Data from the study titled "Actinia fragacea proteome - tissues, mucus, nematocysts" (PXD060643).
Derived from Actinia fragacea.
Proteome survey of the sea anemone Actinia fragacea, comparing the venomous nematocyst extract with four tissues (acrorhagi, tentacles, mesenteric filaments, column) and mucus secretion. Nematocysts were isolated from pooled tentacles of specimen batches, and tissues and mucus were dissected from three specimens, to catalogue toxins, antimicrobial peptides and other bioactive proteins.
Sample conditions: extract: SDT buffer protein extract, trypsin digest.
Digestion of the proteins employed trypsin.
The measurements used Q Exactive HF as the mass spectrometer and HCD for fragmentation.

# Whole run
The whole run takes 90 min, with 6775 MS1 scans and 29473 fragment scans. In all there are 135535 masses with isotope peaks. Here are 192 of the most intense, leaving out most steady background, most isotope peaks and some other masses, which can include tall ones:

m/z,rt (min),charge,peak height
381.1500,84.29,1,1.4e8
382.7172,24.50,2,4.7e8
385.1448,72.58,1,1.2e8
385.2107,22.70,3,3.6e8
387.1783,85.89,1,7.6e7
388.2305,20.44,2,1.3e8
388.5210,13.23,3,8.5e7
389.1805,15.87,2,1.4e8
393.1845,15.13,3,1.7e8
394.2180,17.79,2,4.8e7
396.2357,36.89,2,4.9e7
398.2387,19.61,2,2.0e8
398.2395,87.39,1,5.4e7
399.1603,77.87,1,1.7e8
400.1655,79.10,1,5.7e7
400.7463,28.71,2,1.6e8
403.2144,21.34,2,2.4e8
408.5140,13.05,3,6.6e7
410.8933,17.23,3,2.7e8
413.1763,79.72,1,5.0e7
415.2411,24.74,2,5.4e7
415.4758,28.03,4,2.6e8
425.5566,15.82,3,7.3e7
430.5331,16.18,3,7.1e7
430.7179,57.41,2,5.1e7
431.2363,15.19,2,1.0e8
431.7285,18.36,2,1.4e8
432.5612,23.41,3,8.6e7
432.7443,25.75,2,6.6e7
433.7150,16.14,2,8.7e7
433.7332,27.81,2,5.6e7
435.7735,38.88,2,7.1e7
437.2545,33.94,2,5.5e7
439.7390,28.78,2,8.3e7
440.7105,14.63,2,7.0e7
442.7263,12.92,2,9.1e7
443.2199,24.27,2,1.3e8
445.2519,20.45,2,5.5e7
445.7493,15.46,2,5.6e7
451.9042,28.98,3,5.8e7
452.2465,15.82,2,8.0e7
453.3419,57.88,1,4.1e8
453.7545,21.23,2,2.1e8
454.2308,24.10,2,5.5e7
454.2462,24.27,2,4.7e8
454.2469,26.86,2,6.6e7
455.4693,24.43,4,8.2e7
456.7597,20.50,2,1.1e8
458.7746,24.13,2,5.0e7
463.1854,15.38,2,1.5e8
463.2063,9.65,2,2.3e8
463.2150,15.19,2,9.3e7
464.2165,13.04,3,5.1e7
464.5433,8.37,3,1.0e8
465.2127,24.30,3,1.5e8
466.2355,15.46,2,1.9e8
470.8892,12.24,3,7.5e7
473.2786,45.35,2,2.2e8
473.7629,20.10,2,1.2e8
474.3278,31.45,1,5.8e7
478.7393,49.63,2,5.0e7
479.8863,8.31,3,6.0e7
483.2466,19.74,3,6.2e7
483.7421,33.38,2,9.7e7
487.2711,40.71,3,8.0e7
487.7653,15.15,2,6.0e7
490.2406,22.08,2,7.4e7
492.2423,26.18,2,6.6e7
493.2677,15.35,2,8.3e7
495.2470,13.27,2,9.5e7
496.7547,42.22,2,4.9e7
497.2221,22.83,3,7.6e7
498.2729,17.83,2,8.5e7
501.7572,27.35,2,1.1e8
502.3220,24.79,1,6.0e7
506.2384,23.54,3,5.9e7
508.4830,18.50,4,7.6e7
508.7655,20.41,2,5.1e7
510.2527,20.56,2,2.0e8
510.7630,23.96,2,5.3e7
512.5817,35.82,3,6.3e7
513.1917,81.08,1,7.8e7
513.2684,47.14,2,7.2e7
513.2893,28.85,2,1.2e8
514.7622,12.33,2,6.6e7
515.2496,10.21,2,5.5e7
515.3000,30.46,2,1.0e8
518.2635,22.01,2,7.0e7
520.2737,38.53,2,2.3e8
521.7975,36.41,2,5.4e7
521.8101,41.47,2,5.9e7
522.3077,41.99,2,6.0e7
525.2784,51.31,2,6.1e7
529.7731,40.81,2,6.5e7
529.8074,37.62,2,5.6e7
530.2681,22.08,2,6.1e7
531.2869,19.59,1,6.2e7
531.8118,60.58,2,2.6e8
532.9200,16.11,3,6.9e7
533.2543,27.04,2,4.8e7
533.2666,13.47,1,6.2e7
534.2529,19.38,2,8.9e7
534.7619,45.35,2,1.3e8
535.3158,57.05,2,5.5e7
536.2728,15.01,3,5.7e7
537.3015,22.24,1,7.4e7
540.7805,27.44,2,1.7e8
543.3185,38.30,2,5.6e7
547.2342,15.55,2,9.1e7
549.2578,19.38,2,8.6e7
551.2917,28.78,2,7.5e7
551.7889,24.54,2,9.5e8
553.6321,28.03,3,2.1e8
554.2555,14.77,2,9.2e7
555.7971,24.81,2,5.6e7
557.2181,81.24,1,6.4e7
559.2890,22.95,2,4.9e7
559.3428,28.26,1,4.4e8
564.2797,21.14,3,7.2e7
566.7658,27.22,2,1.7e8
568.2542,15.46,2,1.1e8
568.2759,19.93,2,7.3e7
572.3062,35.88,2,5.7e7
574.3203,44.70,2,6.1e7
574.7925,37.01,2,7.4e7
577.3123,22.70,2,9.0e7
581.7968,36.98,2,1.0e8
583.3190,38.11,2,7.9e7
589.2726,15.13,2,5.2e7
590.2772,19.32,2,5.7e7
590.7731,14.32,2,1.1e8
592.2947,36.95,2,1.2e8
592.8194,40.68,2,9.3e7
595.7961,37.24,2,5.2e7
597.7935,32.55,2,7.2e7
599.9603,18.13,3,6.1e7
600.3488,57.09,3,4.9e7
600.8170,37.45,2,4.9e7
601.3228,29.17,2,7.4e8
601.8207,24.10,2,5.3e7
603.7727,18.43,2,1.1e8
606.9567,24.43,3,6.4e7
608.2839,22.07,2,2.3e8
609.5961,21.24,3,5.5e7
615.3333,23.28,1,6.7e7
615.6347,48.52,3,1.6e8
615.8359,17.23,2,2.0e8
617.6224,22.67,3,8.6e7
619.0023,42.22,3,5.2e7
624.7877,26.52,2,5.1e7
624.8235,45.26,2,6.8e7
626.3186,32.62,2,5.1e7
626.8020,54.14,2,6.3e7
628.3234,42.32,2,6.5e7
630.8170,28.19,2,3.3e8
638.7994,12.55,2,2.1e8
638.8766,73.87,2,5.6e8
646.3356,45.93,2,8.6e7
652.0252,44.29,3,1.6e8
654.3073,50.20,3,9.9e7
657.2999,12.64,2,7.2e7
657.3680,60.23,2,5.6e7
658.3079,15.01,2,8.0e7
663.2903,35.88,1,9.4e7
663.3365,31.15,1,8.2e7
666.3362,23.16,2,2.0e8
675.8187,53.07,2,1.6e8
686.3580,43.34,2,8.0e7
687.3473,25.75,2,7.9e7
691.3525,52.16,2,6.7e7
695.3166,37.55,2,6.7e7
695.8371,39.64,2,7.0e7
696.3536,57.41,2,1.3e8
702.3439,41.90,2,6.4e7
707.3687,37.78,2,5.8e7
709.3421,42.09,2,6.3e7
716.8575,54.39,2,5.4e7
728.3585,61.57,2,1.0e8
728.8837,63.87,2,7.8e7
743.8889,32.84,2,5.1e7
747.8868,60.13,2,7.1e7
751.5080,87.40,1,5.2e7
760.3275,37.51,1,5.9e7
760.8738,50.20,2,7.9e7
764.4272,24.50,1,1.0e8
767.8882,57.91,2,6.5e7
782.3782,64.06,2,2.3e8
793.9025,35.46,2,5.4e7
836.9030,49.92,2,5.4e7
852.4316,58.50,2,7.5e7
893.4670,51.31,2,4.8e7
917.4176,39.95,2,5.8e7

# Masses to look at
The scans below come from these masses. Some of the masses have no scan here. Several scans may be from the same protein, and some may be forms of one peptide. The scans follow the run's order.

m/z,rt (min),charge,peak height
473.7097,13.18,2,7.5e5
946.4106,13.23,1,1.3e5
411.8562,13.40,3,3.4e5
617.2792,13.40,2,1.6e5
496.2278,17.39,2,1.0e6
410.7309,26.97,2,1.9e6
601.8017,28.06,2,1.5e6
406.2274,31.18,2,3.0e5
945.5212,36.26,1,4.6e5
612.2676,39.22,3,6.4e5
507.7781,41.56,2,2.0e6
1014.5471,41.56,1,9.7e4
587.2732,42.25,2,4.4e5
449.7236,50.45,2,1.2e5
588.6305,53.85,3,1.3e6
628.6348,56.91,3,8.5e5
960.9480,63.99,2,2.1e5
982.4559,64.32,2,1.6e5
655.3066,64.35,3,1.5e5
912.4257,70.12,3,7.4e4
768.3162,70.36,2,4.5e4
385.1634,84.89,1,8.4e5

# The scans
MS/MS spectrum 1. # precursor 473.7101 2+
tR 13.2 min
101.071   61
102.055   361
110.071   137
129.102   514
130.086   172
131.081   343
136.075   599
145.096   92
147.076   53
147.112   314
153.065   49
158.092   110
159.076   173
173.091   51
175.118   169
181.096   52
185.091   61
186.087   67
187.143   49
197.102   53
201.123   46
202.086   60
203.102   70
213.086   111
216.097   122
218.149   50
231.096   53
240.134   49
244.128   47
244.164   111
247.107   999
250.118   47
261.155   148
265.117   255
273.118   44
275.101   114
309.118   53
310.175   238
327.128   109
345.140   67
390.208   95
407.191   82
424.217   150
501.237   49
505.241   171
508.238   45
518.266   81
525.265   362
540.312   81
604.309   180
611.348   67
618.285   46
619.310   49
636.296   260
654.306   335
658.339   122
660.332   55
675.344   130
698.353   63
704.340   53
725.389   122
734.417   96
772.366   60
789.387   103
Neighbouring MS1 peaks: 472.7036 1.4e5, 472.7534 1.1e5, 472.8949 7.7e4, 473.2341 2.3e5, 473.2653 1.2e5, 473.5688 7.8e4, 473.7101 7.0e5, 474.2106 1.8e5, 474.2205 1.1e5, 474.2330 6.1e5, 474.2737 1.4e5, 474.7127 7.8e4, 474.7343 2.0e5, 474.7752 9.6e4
Peak identities: 102.055 a1, 129.102 y1-H2O, 130.086 y1-NH3, 136.075 Imm-Y, 147.112 y1, 265.117 a2, 275.101 b2-H2O, 310.175 y2, 327.128 int(ETN-H2O), 345.140 int(ETN), 407.191 y3-NH3, 424.217 y3, 508.238 y4-NH3, 525.265 y4, 636.296 y5-H2O, 654.306 y5
Interpretation: EYETNYK [secure]

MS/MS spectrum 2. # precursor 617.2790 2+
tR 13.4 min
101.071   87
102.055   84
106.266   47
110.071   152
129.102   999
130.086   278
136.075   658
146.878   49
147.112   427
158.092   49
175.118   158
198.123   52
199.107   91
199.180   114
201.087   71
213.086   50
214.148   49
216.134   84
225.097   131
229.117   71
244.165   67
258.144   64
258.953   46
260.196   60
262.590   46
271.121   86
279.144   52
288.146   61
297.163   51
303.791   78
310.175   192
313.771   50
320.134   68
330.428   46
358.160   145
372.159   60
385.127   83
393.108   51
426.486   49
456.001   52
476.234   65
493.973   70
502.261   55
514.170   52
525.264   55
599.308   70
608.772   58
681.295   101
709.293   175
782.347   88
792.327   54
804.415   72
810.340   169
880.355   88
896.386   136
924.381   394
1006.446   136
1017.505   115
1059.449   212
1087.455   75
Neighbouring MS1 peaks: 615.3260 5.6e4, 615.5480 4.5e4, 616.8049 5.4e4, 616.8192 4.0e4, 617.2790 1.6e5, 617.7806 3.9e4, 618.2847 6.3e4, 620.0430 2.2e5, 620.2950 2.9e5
Compared with scan 1, the neutral mass is about 287.14 Da heavier. Shared peaks include that scan's y1, y2 and y4.
Peak identities: 102.055 Imm-E, 129.102 y1-H2O, 130.086 y1-NH3, 136.075 Imm-Y, 147.112 y1, 271.121 b2-NH3, 288.146 b2, 310.175 y2, 525.264 y4, 608.772 precursor-NH3(2+), 681.295 a5, 709.293 b5, 782.347 a6, 792.327 b6-H2O, 810.340 b6, 896.386 a7, 924.381 b7, 1059.449 a8, 1087.455 b8
Interpretation: MREYETNYK [secure]

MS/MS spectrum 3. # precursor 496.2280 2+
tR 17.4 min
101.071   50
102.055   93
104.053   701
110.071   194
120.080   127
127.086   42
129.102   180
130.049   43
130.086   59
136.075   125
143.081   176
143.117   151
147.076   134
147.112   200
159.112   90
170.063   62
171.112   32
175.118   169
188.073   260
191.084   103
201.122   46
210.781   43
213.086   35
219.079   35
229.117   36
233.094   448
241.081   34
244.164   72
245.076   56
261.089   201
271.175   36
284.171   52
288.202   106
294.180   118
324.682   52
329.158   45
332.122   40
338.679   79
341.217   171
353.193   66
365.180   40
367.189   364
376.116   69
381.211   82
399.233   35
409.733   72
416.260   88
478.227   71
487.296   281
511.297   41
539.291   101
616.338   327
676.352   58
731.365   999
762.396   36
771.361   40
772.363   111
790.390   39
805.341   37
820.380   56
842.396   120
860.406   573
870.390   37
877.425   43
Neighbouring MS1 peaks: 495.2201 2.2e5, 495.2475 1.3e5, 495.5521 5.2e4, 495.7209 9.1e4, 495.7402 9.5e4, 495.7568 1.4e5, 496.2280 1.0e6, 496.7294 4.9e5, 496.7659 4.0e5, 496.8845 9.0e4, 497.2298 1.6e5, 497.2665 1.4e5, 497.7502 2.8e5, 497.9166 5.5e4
Peak identities: 101.071 Imm-Q, 102.055 Imm-E, 104.053 Imm-M, 175.118 y1, 233.094 a2, 245.076 int(ED), 261.089 b2, 271.175 y2-NH3, 288.202 y2, 376.116 b3, 399.233 y3-NH3, 416.260 y3, 487.296 y4, 616.338 y5, 731.365 y6, 842.396 y7-H2O, 860.406 y7
Interpretation: MEDEAQLR [secure]

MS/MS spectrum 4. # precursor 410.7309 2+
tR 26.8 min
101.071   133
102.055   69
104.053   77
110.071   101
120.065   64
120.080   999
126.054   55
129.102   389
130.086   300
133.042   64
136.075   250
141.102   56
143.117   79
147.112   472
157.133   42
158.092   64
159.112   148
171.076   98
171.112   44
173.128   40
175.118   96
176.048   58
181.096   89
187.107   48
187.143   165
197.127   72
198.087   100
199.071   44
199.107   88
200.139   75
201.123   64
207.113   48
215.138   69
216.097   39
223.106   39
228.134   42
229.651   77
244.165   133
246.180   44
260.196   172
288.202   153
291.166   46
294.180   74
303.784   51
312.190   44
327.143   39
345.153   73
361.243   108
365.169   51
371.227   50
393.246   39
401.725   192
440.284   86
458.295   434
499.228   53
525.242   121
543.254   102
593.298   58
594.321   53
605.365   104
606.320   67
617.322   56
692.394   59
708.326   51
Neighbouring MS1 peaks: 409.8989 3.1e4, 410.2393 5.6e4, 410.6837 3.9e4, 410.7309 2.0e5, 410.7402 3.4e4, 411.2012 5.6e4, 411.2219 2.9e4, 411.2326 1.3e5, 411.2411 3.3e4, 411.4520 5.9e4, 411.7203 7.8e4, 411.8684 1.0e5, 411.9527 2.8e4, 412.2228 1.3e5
Peak identities: -
Interpretation: none found

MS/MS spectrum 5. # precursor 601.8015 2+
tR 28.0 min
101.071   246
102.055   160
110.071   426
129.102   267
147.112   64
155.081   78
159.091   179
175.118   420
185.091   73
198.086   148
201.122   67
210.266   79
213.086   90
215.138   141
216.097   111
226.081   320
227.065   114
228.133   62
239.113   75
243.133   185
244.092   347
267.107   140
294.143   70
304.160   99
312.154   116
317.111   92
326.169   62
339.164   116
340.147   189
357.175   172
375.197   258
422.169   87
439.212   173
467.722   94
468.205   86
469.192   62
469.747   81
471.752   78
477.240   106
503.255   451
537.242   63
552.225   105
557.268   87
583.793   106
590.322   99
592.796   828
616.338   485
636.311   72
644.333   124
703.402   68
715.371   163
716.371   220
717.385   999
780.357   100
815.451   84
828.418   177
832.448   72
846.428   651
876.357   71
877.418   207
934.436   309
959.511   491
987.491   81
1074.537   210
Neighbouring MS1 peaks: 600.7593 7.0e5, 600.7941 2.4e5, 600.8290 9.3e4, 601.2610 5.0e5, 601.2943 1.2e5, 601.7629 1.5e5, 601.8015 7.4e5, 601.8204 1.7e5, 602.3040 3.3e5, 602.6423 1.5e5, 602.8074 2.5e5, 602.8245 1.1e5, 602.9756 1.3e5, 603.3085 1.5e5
Peak identities: 101.071 a1, 102.055 Imm-E, 175.118 y1, 215.138 int(TL), 216.097 a2, 226.081 b2-H2O, 227.065 b2-NH3, 243.133 int(LE), 244.092 b2, 304.160 y2, 339.164 b3-H2O, 340.147 b3-NH3, 357.175 b3, 375.197 y3, 468.205 b4-H2O, 469.192 b4-NH3, 503.255 y4, 592.796 precursor-H2O(2+), 616.338 y5, 717.385 y6, 846.428 y7, 959.511 y8, 1074.537 y9
Interpretation: QDLETLQAER [secure]

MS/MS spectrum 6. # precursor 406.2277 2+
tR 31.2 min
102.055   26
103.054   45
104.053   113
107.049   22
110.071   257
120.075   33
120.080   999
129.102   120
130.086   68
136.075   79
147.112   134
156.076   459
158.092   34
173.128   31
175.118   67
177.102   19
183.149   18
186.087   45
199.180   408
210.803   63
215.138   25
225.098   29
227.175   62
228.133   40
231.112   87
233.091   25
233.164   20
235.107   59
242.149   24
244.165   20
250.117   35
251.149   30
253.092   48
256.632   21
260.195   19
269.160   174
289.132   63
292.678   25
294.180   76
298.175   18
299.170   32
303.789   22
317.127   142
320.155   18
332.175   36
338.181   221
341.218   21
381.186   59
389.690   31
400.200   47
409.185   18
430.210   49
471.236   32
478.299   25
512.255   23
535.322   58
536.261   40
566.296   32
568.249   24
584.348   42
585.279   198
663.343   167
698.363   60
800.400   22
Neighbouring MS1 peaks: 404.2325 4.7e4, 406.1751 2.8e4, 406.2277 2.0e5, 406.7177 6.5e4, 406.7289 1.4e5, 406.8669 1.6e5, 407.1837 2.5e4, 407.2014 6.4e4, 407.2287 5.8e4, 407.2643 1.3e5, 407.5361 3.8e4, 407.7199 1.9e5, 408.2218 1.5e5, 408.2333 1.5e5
Peak identities: 104.053 Imm-M, 110.071 Imm-H, 156.076 y1, 199.180 a2, 227.175 b2, 251.149 y2-H2O, 269.160 y2, 299.170 int(INA), 317.127 int(NAM), 341.218 b3, 400.200 y3, 430.210 int(INAM), 471.236 y4, 568.249 y5-NH3, 585.279 y5, 698.363 y6
Interpretation: IINAMLH [secure]

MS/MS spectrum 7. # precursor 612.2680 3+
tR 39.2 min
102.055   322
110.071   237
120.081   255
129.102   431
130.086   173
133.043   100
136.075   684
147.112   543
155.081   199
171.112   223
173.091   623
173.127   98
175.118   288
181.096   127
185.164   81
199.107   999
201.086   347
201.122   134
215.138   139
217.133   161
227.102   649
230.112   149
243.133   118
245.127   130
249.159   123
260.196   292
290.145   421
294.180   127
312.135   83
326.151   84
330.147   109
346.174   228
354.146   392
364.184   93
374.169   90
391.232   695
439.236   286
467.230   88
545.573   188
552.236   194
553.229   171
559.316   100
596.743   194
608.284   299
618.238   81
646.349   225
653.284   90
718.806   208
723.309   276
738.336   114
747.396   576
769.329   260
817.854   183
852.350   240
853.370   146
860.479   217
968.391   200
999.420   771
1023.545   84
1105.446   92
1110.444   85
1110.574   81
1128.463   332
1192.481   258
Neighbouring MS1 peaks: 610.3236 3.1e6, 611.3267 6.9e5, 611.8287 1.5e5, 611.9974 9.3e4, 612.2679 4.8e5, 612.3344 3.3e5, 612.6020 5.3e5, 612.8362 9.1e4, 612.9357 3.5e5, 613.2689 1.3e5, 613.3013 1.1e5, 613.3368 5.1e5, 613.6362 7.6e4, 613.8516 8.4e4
Peak identities: 110.071 Imm-H, 120.081 Imm-F, 173.091 a2, 175.118 y1, 201.086 b2, 290.145 y2, 312.135 int(PTM-H2O), 330.147 int(PTM), 545.573 y14(3+), 552.236 y4, 553.229 y9(2+), 596.743 y10(2+), 653.284 y11(2+), 718.806 y12(2+), 738.336 y6, 769.329 y13(2+), 817.854 y14(2+), 853.370 y7, 968.391 y8, 1105.446 y9, 1192.481 y10
Interpretation: AQ(+0.98)PTMISHDDSVFDDR [probable]

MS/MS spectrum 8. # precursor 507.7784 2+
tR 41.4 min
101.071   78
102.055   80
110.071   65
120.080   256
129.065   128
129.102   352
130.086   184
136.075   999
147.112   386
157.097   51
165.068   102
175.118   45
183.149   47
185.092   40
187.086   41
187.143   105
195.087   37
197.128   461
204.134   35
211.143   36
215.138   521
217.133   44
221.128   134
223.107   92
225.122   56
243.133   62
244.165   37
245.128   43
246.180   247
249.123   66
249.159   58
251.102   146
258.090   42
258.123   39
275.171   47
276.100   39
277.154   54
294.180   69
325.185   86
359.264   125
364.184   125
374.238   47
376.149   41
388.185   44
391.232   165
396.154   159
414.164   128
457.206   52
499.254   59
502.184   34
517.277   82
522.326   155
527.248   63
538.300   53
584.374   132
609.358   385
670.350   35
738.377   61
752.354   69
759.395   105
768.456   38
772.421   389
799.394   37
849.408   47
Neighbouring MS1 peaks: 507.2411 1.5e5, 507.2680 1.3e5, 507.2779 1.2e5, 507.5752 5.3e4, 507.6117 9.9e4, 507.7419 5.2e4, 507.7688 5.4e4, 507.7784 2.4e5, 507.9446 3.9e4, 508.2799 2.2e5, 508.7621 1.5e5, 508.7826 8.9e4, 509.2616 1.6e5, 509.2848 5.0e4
Peak identities: 102.055 a1, 129.102 y1-H2O, 130.086 y1-NH3, 136.075 Imm-Y, 147.112 y1, 215.138 a2, 223.107 int(YS-CO), 225.122 b2-H2O, 243.133 b2, 246.180 y2, 249.159 int(IY-CO), 251.102 int(YS), 277.154 int(IY), 359.264 y3, 364.184 int(IYS), 388.185 b3-H2O, 396.154 int(YSY-H2O), 414.164 int(YSY), 522.326 y4, 527.248 int(IYSY), 609.358 y5, 772.421 y6
Interpretation: EIYSYIVK [probable]

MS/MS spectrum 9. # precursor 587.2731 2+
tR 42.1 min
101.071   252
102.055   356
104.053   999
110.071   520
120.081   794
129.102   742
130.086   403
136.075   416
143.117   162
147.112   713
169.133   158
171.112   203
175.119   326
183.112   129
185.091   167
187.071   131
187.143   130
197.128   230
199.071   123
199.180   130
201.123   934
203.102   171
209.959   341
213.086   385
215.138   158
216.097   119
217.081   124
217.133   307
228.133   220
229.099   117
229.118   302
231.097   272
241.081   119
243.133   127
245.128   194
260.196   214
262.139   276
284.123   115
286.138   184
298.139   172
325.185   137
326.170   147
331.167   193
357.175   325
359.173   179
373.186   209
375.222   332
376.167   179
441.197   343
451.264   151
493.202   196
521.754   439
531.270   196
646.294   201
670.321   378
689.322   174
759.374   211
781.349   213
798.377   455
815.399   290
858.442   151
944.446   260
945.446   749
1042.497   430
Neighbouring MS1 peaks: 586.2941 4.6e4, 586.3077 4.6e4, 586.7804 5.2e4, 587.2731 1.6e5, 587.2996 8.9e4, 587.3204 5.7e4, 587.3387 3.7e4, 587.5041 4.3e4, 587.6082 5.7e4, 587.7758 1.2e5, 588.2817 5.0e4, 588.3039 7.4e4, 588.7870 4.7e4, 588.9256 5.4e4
Peak identities: -
Interpretation: unassigned

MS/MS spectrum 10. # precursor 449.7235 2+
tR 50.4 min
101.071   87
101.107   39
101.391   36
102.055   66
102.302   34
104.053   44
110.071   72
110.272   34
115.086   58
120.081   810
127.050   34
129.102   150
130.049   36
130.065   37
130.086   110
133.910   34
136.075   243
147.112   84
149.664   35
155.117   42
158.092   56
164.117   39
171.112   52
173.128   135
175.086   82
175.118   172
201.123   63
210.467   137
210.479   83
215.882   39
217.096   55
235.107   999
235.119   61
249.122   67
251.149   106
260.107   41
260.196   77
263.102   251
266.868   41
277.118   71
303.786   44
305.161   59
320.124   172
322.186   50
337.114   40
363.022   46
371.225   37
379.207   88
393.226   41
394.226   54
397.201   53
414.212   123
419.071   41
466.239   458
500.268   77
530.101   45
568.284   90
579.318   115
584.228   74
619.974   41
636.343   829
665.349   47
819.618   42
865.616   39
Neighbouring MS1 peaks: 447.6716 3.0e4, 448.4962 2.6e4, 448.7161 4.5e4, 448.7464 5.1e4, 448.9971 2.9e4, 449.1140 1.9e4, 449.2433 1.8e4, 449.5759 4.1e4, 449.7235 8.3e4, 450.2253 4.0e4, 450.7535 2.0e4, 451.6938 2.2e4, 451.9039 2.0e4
Peak identities: 120.081 Imm-F, 158.092 y1-NH3, 171.112 int(GI), 173.128 int(IS-CO), 175.118 y1, 201.123 int(IS), 235.107 a2, 263.102 b2, 305.161 y2-NH3, 320.124 b3, 322.186 y2, 379.207 y3, 466.239 y4, 579.318 y5, 636.343 y6
Interpretation: DFGISGFR [probable]

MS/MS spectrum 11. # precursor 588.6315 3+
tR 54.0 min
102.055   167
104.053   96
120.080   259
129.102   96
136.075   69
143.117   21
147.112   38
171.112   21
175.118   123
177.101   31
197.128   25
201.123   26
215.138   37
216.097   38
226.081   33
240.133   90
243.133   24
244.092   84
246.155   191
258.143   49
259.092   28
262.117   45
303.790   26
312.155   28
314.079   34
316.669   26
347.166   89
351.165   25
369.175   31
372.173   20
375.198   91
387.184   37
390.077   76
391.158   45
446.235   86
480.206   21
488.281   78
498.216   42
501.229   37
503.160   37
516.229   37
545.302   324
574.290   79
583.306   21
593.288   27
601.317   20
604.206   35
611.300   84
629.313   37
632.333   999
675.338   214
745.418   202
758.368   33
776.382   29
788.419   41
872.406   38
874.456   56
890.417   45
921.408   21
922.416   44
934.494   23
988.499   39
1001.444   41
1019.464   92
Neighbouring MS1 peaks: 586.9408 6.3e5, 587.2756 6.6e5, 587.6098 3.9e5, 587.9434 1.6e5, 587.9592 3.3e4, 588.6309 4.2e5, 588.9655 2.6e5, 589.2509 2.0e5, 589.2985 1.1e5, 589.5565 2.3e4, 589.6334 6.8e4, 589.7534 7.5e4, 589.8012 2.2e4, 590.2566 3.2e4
Peak identities: 102.055 a1, 120.080 Imm-F, 143.117 int(GL-CO), 171.112 int(GL), 175.118 y1, 201.123 int(LS), 215.138 int(EI-CO), 216.097 int(NE-CO), 226.081 int(NE-H2O), 240.133 b2-H2O, 243.133 int(EI), 244.092 int(NE), 246.155 y2, 258.143 b2, 259.092 int(EE), 262.117 int(FN), 316.669 y6(2+), 369.175 b3-H2O, 372.173 int(EEI), 375.198 y3, 387.184 b3, 391.158 int(FNE), 488.281 y4, 498.216 b4-H2O, 501.229 b8-H2O(2+), 516.229 b4, 545.302 y5, 601.317 a5, 611.300 b5-H2O, 629.313 b5, 632.333 y6, 745.418 y7, 758.368 b6-H2O, 776.382 b6, 872.406 b7-H2O, 874.456 y8, 890.417 b7, 988.499 y9, 1001.444 b8-H2O, 1019.464 b8
Interpretation: EKEEIFNELSGLEAR [secure]

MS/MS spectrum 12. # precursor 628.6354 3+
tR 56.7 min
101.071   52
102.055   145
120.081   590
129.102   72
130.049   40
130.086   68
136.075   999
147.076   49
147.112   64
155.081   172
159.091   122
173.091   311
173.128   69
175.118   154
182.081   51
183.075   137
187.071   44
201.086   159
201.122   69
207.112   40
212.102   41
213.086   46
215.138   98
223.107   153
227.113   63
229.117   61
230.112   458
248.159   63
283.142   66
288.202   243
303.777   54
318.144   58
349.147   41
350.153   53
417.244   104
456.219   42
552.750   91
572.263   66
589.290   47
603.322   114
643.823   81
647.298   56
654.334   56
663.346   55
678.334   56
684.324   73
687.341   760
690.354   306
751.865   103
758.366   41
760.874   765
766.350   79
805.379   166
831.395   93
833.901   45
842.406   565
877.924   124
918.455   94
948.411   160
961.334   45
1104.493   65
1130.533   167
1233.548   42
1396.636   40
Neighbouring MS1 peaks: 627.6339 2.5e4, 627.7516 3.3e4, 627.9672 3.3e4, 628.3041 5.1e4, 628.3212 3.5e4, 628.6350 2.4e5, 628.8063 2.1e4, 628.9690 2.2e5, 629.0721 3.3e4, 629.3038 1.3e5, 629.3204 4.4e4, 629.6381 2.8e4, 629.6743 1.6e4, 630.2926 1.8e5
Peak identities: 102.055 a1, 120.081 Imm-F, 136.075 Imm-Y, 159.091 Imm-W, 173.091 a2, 175.118 y1, 183.075 b2-H2O, 201.086 b2, 201.122 int(DI-CO), 213.086 int(PD), 229.117 int(DI), 288.202 y2, 417.244 y3, 456.219 int(SRPD), 603.322 y4, 643.823 y10(2+), 678.334 y11-H2O(2+), 687.341 y11(2+), 690.354 y5, 751.865 y12-H2O(2+), 760.874 y12(2+), 805.379 y6, 842.406 y13(2+), 877.924 y14(2+), 918.455 y7, 948.411 b8-H2O, 1130.533 y9
Interpretation: EAYFSRPDIDSWELR [secure]

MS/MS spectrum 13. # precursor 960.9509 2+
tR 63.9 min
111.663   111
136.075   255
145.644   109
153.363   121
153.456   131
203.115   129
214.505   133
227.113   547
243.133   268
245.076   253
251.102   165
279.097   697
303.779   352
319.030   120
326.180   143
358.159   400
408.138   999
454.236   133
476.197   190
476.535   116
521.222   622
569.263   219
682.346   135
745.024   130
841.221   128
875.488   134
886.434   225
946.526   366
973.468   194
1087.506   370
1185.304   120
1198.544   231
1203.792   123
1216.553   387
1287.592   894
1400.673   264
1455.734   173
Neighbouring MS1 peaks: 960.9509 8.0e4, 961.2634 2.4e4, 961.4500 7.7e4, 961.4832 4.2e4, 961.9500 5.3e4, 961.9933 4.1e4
Peak identities: 136.075 Imm-Y, 227.113 y2, 243.133 int(EL), 245.076 int(DE), 251.102 a2, 279.097 b2, 326.180 y3, 358.159 int(DEL), 408.138 b3, 454.236 y4, 521.222 b4, 569.263 y5, 682.346 y6, 886.434 y8, 973.468 y9, 1087.506 y10, 1198.544 y11-H2O, 1216.553 y11, 1287.592 y12, 1400.673 y13
Interpretation: YDELLAENSGFLDQVHA [secure]

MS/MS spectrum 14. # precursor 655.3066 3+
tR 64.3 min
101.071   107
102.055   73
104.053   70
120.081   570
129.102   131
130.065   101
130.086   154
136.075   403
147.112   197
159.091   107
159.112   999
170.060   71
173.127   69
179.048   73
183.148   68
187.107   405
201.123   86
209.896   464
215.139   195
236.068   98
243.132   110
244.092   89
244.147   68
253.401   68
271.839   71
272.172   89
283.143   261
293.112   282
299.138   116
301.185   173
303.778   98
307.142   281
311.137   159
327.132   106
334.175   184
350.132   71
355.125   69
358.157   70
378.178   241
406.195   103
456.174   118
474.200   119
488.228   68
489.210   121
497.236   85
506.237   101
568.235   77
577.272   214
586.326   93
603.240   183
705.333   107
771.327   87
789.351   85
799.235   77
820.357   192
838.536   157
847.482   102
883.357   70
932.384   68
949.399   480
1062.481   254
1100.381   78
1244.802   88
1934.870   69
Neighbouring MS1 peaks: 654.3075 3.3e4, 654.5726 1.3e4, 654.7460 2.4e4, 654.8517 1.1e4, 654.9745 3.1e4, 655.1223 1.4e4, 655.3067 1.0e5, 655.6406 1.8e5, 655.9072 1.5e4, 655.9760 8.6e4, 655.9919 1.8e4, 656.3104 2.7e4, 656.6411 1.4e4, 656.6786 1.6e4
Peak identities: 101.071 Imm-Q, 102.055 Imm-E, 120.081 Imm-F, 129.102 y1-H2O, 130.086 y1-NH3, 136.075 Imm-Y, 147.112 y1, 159.112 a2, 187.107 b2, 215.139 int(EI-CO), 243.132 int(EI), 244.092 int(DQ), 283.143 int(FY-CO), 293.112 int(YE), 299.138 int(YY-CO), 307.142 y2, 311.137 int(FY), 327.132 int(YY), 334.175 b3, 358.157 int(LED), 378.178 y3, 406.195 int(YEI), 456.174 int(YYE), 474.200 int(FYY), 488.228 y4-H2O, 489.210 y4-NH3, 497.236 b4, 506.237 y4, 577.272 y5, 603.240 int(FYYE), 705.333 y6, 771.327 b6-H2O, 820.357 y7, 949.399 y8, 1062.481 y9
Interpretation: SVFYYEILEDQAQAC(+57.02)K [secure]

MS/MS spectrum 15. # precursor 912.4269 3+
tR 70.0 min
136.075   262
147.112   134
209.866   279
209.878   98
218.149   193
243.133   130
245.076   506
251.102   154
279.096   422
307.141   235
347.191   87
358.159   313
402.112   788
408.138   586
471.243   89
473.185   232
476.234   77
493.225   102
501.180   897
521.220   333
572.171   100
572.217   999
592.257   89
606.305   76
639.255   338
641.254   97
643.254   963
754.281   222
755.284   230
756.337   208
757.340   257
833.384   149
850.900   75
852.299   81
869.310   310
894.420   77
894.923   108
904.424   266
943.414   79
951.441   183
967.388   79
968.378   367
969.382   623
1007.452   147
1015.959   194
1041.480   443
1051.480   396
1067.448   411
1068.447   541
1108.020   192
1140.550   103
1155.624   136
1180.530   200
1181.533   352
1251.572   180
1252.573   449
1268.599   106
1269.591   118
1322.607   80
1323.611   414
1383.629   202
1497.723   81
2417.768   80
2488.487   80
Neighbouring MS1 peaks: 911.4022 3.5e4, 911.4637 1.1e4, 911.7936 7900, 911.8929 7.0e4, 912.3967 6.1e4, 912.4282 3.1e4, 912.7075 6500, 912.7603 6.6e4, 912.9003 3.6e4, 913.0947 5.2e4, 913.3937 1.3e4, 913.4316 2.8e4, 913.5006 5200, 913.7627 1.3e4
Relative to scan 13, the neutral mass is about 814.37 Da heavier. The peaks in common include that scan's b2, b3 and b4. Shifted by that mass: scan 13's y2 to 1041.480 (y9 here), y3 to 1140.550 (y10 here), y4 to 1268.599 (y11 here), y5 to 1383.629 (y12 here).
Peak identities: 136.075 Imm-Y, 147.112 y1, 218.149 y2, 251.102 a2, 279.096 b2, 347.191 y3, 358.159 int(DEL), 408.138 b3, 471.243 int(DELL), 476.234 y4, 493.225 a4, 521.220 b4, 833.384 y7, 850.900 y15(2+), 894.420 y16(2+), 894.923 y16(2+)+i, 904.424 y8, 951.441 y17(2+), 1007.452 y18-NH3(2+), 1015.959 y18(2+), 1041.480 y9, 1051.480 y19(2+), 1108.020 y20(2+), 1140.550 y10, 1251.572 y11-NH3, 1268.599 y11, 1269.591 y11+i, 1383.629 y12
Interpretation: YDELLAENSGFLDQVHALEDEEAK [secure]

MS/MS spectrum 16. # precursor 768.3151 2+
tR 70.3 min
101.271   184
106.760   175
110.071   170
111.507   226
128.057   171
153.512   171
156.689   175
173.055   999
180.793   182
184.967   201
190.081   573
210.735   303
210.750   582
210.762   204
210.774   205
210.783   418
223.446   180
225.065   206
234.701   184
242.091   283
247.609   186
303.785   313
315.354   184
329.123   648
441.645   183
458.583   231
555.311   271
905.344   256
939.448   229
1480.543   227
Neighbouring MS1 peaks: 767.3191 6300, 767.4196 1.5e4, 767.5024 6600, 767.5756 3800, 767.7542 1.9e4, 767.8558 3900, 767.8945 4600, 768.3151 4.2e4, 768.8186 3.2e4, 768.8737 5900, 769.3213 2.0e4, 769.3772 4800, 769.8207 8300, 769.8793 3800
Peak identities: 173.055 b2, 939.448 y7
Interpretation: GDNM(+15.99)YSC(+57.02)EKC(+57.02)KK [uncertain]

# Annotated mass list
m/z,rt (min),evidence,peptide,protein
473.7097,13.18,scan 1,EYETNYK,Myosin-9-like (A0A6P8I228)
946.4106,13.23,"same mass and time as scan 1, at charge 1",EYETNYK,Myosin-9-like (A0A6P8I228)
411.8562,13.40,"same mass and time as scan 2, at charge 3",MREYETNYK,Myosin-9-like (A0A6P8I228)
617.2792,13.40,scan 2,MREYETNYK,Myosin-9-like (A0A6P8I228)
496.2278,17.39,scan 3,MEDEAQLR,Myosin-9-like (A0A6P8I228)
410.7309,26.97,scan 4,unassigned,-
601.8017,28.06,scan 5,QDLETLQAER,Myosin-9-like (A0A6P8I228)
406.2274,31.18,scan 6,IINAMLH,"Cytochrome c oxidase subunit 5A, mitochondrial (A0A6P8GZ86)"
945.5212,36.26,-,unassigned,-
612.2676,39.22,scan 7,AQ(+0.98)PTMISHDDSVFDDR,Myosin-9-like (A0A6P8I228)
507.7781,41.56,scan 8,EIYSYIVK,"Cytochrome c oxidase subunit 5A, mitochondrial (A0A6P8GZ86)"
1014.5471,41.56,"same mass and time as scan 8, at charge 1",EIYSYIVK,"Cytochrome c oxidase subunit 5A, mitochondrial (A0A6P8GZ86)"
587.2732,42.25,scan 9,unassigned,-
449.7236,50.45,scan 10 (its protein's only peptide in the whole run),DFGISGFR,Probable inactive 1-aminocyclopropane-1-carboxylate synthase-like protein 2 (A0A6P8IWS1) (rests on one peptide)
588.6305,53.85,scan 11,EKEEIFNELSGLEAR,Myosin-9-like (A0A6P8I228)
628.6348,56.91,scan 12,EAYFSRPDIDSWELR,"Cytochrome c oxidase subunit 5A, mitochondrial (A0A6P8GZ86)"
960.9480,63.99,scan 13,YDELLAENSGFLDQVHA,Myosin-9-like (A0A6P8I228)
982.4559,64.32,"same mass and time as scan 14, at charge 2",SVFYYEILEDQAQAC(+57.02)K,14-3-3-like protein 2 (A0A6P8H7Y1)
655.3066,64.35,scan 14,SVFYYEILEDQAQAC(+57.02)K,14-3-3-like protein 2 (A0A6P8H7Y1)
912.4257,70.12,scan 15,YDELLAENSGFLDQVHALEDEEAK,Myosin-9-like (A0A6P8I228)
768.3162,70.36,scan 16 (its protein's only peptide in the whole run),GDNM(+15.99)YSC(+57.02)EKC(+57.02)KK (uncertain),"Ubiquitin carboxyl-terminal hydrolase (A0A6P8JCS8), if the peptide is right (rests on one peptide)"
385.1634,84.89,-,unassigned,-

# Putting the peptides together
- Scans 1, 2, 3, 5, 7, 11, 13 and 15: 8 peptides of Myosin-9-like (LOC116295300, A0A6P8I228, Actinia tenebrosa). These scans cover residues 289-303, 305-314, 380-403, 453-461, 1310-1325 and 1454-1461 of its 1544 residues.
- Scans 6, 8 and 12: 3 peptides of Cytochrome c oxidase subunit 5A, mitochondrial (LOC116286447, A0A6P8GZ86, Actinia tenebrosa). These scans cover residues 44-58, 75-81 and 108-115 of its 136 residues.